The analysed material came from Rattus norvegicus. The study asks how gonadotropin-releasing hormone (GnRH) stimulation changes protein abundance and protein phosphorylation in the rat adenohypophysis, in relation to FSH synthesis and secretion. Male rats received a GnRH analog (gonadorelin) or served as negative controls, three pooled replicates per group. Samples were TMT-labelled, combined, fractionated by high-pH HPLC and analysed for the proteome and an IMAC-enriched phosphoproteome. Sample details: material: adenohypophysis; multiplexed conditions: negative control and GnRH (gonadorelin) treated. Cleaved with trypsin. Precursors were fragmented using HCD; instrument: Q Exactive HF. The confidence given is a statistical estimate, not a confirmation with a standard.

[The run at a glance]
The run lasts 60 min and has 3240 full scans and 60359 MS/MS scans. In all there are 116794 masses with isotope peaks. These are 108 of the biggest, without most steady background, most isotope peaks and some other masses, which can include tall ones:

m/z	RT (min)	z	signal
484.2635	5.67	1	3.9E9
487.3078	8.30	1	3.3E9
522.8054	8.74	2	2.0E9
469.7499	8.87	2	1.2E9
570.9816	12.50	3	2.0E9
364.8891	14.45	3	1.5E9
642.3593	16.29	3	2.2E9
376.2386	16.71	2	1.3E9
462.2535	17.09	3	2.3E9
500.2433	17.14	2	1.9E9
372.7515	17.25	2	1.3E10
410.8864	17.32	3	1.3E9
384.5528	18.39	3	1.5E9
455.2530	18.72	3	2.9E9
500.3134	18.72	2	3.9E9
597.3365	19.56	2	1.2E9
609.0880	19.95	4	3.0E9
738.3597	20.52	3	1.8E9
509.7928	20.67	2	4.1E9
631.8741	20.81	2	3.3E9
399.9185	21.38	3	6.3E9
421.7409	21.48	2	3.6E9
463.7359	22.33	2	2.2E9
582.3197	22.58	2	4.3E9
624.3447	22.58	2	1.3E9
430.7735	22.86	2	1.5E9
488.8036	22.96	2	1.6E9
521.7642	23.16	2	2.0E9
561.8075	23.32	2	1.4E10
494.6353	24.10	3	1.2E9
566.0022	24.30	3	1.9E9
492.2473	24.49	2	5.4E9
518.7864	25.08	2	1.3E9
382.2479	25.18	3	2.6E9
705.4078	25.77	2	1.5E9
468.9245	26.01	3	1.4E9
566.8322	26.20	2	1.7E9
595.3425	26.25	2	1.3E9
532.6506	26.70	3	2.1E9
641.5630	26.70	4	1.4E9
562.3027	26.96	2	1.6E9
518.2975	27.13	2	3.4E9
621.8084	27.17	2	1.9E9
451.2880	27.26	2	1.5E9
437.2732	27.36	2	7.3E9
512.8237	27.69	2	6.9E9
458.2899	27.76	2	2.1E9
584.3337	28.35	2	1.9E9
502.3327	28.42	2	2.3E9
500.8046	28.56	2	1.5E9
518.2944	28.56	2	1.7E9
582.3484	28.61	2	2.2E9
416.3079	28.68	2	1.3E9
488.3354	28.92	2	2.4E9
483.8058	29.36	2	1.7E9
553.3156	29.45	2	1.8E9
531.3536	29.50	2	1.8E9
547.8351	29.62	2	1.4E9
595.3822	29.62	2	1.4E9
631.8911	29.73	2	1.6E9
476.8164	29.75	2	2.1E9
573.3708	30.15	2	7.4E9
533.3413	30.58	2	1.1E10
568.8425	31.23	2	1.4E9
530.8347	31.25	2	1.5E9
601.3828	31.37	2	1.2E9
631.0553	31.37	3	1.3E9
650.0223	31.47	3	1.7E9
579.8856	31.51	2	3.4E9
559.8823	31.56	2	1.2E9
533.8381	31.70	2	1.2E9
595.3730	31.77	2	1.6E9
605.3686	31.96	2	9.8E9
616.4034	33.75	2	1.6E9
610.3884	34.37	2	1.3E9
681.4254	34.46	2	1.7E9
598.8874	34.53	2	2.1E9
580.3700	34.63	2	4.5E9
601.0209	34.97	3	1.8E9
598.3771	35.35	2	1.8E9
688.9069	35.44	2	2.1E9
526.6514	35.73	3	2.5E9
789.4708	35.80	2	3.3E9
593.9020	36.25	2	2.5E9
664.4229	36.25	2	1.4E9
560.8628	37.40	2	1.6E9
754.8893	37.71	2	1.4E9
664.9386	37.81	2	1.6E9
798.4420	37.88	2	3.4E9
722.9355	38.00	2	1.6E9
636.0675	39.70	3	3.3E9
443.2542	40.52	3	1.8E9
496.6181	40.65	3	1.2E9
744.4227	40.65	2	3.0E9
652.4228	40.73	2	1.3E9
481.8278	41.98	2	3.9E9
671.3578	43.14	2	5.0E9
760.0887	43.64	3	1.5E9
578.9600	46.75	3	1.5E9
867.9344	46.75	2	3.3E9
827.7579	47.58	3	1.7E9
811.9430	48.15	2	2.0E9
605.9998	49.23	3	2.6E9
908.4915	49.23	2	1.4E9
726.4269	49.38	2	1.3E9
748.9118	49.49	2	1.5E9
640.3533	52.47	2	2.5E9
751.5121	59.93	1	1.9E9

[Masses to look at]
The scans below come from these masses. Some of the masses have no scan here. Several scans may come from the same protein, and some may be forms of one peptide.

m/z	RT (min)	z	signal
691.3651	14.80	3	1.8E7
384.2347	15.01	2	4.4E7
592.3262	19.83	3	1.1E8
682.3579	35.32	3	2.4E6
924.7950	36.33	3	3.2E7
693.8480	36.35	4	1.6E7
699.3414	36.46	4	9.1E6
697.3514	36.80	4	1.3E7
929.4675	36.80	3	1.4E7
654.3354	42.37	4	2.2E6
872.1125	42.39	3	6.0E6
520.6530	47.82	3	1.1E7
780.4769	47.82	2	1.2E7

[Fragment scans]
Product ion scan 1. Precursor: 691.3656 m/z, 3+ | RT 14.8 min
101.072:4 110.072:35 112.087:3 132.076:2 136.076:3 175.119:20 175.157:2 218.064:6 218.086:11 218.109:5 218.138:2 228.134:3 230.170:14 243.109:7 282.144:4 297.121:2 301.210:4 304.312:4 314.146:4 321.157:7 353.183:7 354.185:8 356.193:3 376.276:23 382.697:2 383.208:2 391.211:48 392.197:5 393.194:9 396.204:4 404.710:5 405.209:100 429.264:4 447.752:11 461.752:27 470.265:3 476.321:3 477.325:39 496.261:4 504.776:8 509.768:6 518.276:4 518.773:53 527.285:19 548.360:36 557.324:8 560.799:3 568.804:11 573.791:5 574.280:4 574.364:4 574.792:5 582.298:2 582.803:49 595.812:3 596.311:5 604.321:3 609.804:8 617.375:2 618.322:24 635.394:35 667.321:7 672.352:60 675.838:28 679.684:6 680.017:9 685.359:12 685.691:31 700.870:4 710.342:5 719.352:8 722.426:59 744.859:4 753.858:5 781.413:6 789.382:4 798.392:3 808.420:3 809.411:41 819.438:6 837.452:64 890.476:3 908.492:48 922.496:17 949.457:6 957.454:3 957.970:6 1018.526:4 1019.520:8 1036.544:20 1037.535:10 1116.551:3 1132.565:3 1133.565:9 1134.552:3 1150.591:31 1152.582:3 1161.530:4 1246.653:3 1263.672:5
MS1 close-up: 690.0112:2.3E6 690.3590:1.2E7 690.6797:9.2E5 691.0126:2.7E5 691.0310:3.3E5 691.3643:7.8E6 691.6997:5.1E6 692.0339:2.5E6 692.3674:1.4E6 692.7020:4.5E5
What each peak is: immonium Q = 101.072 | immonium H = 110.072 | int. LN = 228.134 | cleaved tag = 230.170 | int. NQ = 243.109 | b1 = 301.210 | int. NQA = 314.146 | int. LNQ = 356.193 | y1 = 376.276 | b5-H2O²⁺ = 396.204 | b5²⁺ = 405.209 | b2 = 429.264 | b6²⁺ = 461.752 | y2 = 477.325 | b7-H2O²⁺ = 509.768 | b7²⁺ = 518.773 | y3 = 548.360 | b3 = 557.324 | b8-H2O²⁺ = 573.791 | b8²⁺ = 582.803 | b9-NH3²⁺ = 609.804 | b9²⁺ = 618.322 | y4 = 635.394 | b10-NH3²⁺ = 667.321 | b4 = 672.352 | b10²⁺ = 675.838 | precursor-H2O³⁺ = 685.359 | precursor-NH3³⁺ = 685.691 | y11²⁺ = 700.870 | b11-H2O²⁺ = 710.342 | b11²⁺ = 719.352 | y5 = 722.426 | b12-H2O²⁺ = 753.858 | a5 = 781.413 | b13-H2O²⁺ = 789.382 | b13²⁺ = 798.392 | b5 = 809.411 | y6-H2O = 819.438 | y6 = 837.452 | y7-H2O = 890.476 | y7 = 908.492 | b6 = 922.496 | b7-H2O = 1018.526 | b7-NH3 = 1019.520 | b7 = 1036.544 | y9-NH3 = 1133.565 | y9 = 1150.591 | y10-NH3 = 1246.653 | y10 = 1263.672
Proposed peptide: (+229.16)-AQQDHLNQADSSATK(+229.16)
Confidence: 0.99
Protein: Hook microtubule-tethering protein 1 (Hook1, A0ABK0LH30)

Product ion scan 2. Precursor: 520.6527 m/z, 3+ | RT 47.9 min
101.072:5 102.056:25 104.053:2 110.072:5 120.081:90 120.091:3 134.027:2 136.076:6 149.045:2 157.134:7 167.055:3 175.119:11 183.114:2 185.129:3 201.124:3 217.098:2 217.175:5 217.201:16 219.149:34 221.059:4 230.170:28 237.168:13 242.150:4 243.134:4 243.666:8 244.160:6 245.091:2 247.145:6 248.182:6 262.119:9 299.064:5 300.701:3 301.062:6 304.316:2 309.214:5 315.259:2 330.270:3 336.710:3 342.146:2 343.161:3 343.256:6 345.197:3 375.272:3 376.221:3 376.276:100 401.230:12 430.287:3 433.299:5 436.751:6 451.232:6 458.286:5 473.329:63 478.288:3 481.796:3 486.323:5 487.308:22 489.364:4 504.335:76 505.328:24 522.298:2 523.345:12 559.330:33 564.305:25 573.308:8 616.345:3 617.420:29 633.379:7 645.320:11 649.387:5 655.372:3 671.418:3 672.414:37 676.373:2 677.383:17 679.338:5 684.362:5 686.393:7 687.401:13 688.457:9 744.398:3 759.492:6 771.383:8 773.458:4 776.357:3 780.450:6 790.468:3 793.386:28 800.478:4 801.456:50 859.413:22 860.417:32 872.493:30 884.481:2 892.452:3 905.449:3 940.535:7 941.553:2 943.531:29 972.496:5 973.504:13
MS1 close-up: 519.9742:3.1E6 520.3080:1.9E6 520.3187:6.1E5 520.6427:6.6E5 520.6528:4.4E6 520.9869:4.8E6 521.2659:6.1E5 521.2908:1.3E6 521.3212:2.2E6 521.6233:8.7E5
What each peak is: immonium Q = 101.072 | immonium E = 102.056 | cleaved tag = 230.170 | y2-NH3²⁺ = 244.160 | y3-NH3²⁺ = 300.701 | y3²⁺ = 309.214 | a1 = 315.259 | b1 = 343.256 | y1 = 376.276 | b2 = 430.287 | y2-H2O = 486.323 | y2-NH3 = 487.308 | y2 = 504.335 | b3 = 559.330 | y3 = 617.420 | b4 = 672.414 | y4 = 688.457 | y5 = 759.492 | a5 = 773.458 | b5 = 801.456 | b6 = 872.493 | b7 = 943.531
Proposed peptide: (+229.16)-ISELEAALQK(+229.16)
Confidence: 0.99
Protein: Hook microtubule-tethering protein 1 (Hook1, A0ABK0LH30)

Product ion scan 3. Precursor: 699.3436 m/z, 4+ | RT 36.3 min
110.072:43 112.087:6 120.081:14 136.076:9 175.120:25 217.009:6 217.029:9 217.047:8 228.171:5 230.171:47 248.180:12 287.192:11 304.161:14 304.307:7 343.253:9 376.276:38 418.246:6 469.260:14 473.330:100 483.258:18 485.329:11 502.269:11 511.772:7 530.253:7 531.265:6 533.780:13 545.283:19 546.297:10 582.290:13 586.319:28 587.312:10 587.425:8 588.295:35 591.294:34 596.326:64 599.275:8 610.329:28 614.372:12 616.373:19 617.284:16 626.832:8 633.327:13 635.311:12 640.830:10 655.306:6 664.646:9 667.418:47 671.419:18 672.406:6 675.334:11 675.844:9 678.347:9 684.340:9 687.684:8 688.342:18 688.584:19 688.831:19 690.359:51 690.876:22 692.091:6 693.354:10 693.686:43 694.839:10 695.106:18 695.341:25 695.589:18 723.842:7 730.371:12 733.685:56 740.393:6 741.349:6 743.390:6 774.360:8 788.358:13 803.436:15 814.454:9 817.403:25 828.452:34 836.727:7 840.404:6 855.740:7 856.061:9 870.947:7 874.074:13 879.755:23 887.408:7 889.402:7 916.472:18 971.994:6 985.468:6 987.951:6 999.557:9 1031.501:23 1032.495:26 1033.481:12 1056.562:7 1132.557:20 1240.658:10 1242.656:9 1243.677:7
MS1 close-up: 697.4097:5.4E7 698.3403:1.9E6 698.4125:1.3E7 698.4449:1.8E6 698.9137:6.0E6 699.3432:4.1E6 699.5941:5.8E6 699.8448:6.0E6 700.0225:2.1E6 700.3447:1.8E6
What each peak is: nothing assigned
Proposed peptide: unknown

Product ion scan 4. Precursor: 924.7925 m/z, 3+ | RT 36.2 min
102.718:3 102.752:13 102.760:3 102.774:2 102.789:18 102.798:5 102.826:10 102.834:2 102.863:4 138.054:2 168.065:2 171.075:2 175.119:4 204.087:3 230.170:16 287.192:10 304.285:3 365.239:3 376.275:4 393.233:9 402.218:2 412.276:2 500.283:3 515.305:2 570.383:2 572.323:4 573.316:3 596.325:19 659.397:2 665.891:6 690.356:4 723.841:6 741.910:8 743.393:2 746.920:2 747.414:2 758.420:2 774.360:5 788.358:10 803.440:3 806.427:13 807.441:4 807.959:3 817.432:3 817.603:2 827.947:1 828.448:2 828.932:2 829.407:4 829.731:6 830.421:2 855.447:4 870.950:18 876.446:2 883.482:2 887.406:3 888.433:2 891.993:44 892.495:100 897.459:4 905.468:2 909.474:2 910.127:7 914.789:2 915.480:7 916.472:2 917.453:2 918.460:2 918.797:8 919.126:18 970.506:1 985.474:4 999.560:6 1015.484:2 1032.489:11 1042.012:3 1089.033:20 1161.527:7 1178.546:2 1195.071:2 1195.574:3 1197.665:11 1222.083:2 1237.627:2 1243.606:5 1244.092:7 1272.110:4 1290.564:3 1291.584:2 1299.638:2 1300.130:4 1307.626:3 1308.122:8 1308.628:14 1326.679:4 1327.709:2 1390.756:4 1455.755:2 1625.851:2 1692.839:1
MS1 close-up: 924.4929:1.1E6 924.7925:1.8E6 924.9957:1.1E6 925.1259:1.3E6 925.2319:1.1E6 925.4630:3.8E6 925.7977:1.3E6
What each peak is: y1 = 175.119 | cleaved tag = 230.170 | b1 = 287.192 | y9²⁺ = 402.218 | y11²⁺ = 500.283 | b4 = 596.325 | y8 = 690.356 | b11²⁺ = 723.841 | y15²⁺ = 741.910 | b5 = 743.393 | b12²⁺ = 788.358 | y9 = 803.440 | y16²⁺ = 806.427 | b6 = 830.421 | y17²⁺ = 870.950 | b14²⁺ = 887.406 | b7 = 917.453 | precursor-H2O³⁺ = 918.797 | precursor-NH3³⁺ = 919.126 | b16²⁺ = 985.474 | y11 = 999.560 | y20²⁺ = 1015.484 | b8 = 1032.489 | b17²⁺ = 1042.012 | y21²⁺ = 1089.033 | b9 = 1161.527 | y23²⁺ = 1195.071 | y23²⁺+i = 1195.574 | y13 = 1197.665 | y24²⁺ = 1243.606 | b10 = 1290.564 | b24²⁺ = 1299.638 | b24²⁺+i = 1300.130
Proposed peptide: (+229.16)-GPPDFSSDEEREPTPVLGSGASVGR
Confidence: 0.99
Protein: Solute carrier family 25 member 3 (Tmpo, A0A8I6ADD0)

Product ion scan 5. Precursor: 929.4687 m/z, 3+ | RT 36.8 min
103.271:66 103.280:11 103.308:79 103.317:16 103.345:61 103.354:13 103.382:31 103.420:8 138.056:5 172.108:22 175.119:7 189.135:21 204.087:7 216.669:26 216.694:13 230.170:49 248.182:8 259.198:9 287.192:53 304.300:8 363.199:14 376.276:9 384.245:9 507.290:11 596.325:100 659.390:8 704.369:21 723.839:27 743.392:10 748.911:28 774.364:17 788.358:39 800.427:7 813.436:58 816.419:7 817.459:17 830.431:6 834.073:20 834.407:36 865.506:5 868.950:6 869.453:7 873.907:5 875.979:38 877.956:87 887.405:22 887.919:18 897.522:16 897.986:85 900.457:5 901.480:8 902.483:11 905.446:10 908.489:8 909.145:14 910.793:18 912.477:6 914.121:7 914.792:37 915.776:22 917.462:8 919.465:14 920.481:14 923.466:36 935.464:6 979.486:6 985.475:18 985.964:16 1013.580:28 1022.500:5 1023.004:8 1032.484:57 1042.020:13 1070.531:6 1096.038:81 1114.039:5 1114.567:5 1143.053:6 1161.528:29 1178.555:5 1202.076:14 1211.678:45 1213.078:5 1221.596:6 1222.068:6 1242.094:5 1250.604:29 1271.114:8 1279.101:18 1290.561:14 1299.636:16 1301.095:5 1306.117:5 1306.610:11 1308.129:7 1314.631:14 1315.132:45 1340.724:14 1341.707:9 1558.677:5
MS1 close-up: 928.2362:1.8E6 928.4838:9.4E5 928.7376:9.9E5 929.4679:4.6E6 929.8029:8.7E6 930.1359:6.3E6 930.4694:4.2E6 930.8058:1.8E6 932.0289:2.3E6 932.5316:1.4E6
Relative to scan 4, this peptide measures about 14.03 Da heavier. Shared peaks include that scan's b9, b10, b11²⁺, b12²⁺, b14²⁺, b16²⁺, b17²⁺ and b24²⁺. Moved by the same mass, divided by the ion's charge: that scan's y8 to 704.369, y9 to 817.459, y11 to 1013.580, y11²⁺ to 507.290, y13 to 1211.678.
What each peak is: y1-NH3 = 172.108 | y1 = 189.135 | cleaved tag = 230.170 | a1 = 259.198 | b1 = 287.192 | b2 = 384.245 | y11²⁺ = 507.290 | b4 = 596.325 | y8 = 704.369 | b11²⁺ = 723.839 | b5 = 743.392 | y15²⁺ = 748.911 | b12²⁺ = 788.358 | y9-NH3 = 800.427 | y16²⁺ = 813.436 | y9 = 817.459 | b6 = 830.431 | y24³⁺ = 834.073 | y24³⁺+i = 834.407 | y17-H2O²⁺ = 868.950 | y17-NH3²⁺ = 869.453 | y17²⁺ = 877.956 | b14²⁺ = 887.405 | b7 = 917.462 | precursor-H2O³⁺ = 923.466 | y18²⁺ = 935.464 | b16²⁺ = 985.475 | y11 = 1013.580 | y20²⁺ = 1022.500 | y20²⁺+i = 1023.004 | b8 = 1032.484 | b17²⁺ = 1042.020 | b18²⁺ = 1070.531 | y21²⁺ = 1096.038 | b19²⁺ = 1114.039 | b9 = 1161.528 | y23²⁺ = 1202.076 | y13 = 1211.678 | b22-NH3²⁺ = 1213.078 | b22²⁺ = 1221.596 | y24-NH3²⁺ = 1242.094 | y24²⁺ = 1250.604 | b23²⁺ = 1271.114 | b10 = 1290.561 | b24²⁺ = 1299.636 | y14 = 1340.724 | b12-NH3 = 1558.677
Proposed peptide: (+229.16)-GPPDFSSDEEREPTPVLGSGASVGR(+14.02)
Confidence: 0.90
Protein: Solute carrier family 25 member 3 (Tmpo, A0A8I6ADD0)

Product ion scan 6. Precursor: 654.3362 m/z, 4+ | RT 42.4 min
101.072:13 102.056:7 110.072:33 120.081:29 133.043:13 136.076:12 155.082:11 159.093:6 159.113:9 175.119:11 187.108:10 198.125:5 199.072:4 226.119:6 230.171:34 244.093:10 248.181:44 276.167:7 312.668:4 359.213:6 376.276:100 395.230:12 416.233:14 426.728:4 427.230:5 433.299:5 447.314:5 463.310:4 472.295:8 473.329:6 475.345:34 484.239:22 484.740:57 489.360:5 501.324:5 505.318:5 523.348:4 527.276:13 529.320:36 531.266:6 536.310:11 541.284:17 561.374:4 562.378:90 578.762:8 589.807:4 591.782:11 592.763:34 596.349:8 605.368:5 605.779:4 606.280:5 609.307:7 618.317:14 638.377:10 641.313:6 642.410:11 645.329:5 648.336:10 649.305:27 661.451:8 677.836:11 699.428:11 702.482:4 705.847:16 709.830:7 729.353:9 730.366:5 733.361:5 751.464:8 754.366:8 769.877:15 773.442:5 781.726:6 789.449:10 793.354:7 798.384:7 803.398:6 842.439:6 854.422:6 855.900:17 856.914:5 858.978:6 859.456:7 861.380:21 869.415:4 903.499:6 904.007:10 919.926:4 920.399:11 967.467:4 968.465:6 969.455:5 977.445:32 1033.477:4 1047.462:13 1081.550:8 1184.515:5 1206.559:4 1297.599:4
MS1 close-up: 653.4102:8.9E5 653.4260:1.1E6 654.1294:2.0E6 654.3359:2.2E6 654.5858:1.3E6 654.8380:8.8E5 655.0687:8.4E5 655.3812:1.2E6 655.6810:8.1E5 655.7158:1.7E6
What each peak is: immonium Q = 101.072 | immonium H = 110.072 | immonium W = 159.093 | cleaved tag = 230.171 | y1 = 376.276 | b2 = 416.233 | y2 = 475.345 | b3 = 531.266 | y3 = 562.378 | b8²⁺ = 592.763 | b9²⁺ = 649.305 | y4 = 661.451 | b10²⁺ = 705.847 | b11²⁺ = 769.877 | b12²⁺ = 798.384 | b13²⁺ = 855.900 | b6 = 861.380 | b14²⁺ = 919.926 | b15²⁺ = 977.445 | b7 = 1047.462 | b8 = 1184.515 | b9 = 1297.599
Proposed peptide: (+229.16)-DADNTDWHLLQGDQDVSVK(+229.16)
Confidence: 0.99
Protein: Kunitz-type protease inhibitor 1 (Spint1, F7ERY9)

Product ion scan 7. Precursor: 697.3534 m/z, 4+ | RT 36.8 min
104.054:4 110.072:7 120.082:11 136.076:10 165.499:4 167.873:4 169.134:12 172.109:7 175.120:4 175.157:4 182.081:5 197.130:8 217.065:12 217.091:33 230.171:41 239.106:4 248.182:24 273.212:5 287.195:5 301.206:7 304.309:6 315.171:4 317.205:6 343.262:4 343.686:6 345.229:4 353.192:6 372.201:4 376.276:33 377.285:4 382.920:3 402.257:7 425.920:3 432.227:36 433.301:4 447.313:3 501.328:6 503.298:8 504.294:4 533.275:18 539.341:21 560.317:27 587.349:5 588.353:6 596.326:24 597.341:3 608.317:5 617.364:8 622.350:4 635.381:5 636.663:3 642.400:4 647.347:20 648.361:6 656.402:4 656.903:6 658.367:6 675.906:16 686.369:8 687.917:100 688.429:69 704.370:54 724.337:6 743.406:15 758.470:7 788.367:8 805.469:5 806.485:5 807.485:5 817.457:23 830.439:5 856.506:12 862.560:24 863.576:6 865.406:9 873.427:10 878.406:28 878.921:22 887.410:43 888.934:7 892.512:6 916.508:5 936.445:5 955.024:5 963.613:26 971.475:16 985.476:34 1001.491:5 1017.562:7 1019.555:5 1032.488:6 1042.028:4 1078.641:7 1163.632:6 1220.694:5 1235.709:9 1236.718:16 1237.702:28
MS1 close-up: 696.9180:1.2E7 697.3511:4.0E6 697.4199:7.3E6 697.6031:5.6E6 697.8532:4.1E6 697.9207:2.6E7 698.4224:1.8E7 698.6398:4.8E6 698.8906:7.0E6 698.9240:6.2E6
Same neutral mass as scan 5, at another charge and at about the same time. Shared peaks include that scan's b6, b8, b12²⁺, b14²⁺, b16²⁺, b17²⁺, y8 and y9.
What each peak is: immonium F = 120.082 | y1-NH3 = 172.109 | cleaved tag = 230.171 | b1 = 287.195 | y7-H2O²⁺ = 315.171 | y8-H2O²⁺ = 343.686 | y3 = 345.229 | y5 = 503.298 | y6 = 560.317 | b4 = 596.326 | y13-H2O²⁺ = 597.341 | y7 = 647.347 | y8-H2O = 686.369 | y8 = 704.370 | b5 = 743.406 | b12²⁺ = 788.367 | y9 = 817.457 | b6 = 830.439 | b14-H2O²⁺ = 878.406 | b14²⁺ = 887.410 | y10 = 916.508 | b16²⁺ = 985.476 | b8 = 1032.488 | b17²⁺ = 1042.028
Proposed peptide: (+229.16)-GPPDFSSDEEREPTPVLGSGASVGR(+14.02)
Confidence: 0.85
Protein: Solute carrier family 25 member 3 (Tmpo, A0A8I6ADD0)

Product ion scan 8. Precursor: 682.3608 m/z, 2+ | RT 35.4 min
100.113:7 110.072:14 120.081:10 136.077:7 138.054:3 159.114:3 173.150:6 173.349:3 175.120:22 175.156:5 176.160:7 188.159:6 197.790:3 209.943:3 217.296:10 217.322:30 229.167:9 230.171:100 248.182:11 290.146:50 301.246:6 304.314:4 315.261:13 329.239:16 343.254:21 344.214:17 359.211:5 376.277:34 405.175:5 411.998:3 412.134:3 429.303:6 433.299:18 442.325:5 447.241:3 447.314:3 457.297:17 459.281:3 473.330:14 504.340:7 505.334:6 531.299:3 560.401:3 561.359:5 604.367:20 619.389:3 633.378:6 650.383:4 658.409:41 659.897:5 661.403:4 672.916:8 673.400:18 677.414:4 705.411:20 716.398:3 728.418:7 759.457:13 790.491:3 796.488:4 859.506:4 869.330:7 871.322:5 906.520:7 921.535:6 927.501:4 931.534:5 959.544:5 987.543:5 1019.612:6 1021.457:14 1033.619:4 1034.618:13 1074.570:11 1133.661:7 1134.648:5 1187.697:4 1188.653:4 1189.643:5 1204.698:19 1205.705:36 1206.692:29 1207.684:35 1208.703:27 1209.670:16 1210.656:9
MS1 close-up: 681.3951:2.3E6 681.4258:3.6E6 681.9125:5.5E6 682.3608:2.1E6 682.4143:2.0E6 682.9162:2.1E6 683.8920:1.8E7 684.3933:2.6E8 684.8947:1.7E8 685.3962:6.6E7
What each peak is: nothing assigned
Proposed peptide: unknown
Several fragments fit a peptide of similar m/z: (+229.16)-NLFTPQGK(+229.16)/2 at m/z 681.91, with y1 = 376.277 | y2 = 433.299 | b2 = 457.297 | y3 = 561.359 | b3 = 604.367 | y4 = 658.409 | b4 = 705.411 | y5 = 759.457 | y6 = 906.520 | b7 = 987.543 | y7 = 1019.612

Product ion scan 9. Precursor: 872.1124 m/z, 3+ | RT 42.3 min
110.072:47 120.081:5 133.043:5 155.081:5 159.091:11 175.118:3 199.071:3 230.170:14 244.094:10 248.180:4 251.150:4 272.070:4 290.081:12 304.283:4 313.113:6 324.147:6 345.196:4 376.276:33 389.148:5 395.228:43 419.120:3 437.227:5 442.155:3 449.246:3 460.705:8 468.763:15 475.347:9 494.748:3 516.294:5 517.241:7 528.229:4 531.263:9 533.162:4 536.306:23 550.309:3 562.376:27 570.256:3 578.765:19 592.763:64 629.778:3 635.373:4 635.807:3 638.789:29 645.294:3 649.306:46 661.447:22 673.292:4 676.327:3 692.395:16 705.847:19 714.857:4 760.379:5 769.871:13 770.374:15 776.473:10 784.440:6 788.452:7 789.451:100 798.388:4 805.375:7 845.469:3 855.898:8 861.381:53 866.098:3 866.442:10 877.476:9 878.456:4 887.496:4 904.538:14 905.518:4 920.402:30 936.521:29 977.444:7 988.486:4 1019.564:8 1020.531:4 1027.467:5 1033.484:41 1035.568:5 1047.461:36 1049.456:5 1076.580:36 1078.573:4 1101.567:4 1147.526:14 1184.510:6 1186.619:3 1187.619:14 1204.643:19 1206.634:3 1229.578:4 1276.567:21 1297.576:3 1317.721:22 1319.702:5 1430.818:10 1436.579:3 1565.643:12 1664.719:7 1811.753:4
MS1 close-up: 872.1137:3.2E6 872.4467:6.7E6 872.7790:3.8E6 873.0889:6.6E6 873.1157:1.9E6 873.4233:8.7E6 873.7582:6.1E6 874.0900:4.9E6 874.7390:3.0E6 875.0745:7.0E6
The same neutral mass as scan 6, in a different charge state and at about the same time. Shared peaks include scan 6's b11²⁺, b12²⁺, b13²⁺, b15²⁺, y1, y2, y3 and y4.
What each peak is: immonium H = 110.072 | immonium W = 159.091 | cleaved tag = 230.170 | int. DQ = 244.094 | int. HL = 251.150 | int. WH = 324.147 | b1 = 345.196 | y1 = 376.276 | int. WHL = 437.227 | y2 = 475.347 | b3 = 531.263 | y3 = 562.376 | b8²⁺ = 592.763 | b9²⁺ = 649.306 | y4 = 661.447 | b10²⁺ = 705.847 | b11²⁺ = 769.871 | b11²⁺+i = 770.374 | y5 = 776.473 | y12²⁺ = 784.440 | b12²⁺ = 798.388 | b13²⁺ = 855.898 | b6 = 861.381 | precursor-H2O³⁺ = 866.098 | precursor-NH3³⁺ = 866.442 | y13²⁺ = 877.476 | y6-NH3 = 887.496 | y6 = 904.538 | b15²⁺ = 977.444 | y7 = 1019.564 | b7 = 1047.461 | y8 = 1076.580 | b8 = 1184.510 | y9-H2O = 1186.619 | y9-NH3 = 1187.619 | y9 = 1204.643 | y10 = 1317.721 | y11 = 1430.818
Proposed peptide: (+229.16)-DADNTDWHLLQGDQDVSVK(+229.16)
Confidence: 0.99
Protein: Kunitz-type protease inhibitor 1 (Spint1, F7ERY9)

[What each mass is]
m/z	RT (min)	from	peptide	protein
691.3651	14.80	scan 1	(+229.16)-AQQDHLNQADSSATK(+229.16)	Hook1
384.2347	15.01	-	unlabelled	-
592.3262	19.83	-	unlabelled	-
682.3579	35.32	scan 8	unlabelled	-
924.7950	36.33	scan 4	(+229.16)-GPPDFSSDEEREPTPVLGSGASVGR	Tmpo
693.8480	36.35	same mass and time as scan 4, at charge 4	(+229.16)-GPPDFSSDEEREPTPVLGSGASVGR	Tmpo
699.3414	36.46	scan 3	unlabelled	-
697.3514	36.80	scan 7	(+229.16)-GPPDFSSDEEREPTPVLGSGASVGR(+14.02)	Tmpo
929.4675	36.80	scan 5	(+229.16)-GPPDFSSDEEREPTPVLGSGASVGR(+14.02)	Tmpo
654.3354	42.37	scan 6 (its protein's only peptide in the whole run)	(+229.16)-DADNTDWHLLQGDQDVSVK(+229.16)	Spint1 (rests on one peptide)
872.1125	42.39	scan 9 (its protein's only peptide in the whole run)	(+229.16)-DADNTDWHLLQGDQDVSVK(+229.16)	Spint1 (rests on one peptide)
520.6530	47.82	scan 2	(+229.16)-ISELEAALQK(+229.16)	Hook1
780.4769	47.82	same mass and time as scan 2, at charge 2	(+229.16)-ISELEAALQK(+229.16)	Hook1

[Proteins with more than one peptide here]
- Scans 1 and 2: 2 peptides of Hook microtubule-tethering protein 1 (Hook1, A0ABK0LH30). These scans cover residues 440-454 and 590-599 of its 733 residues.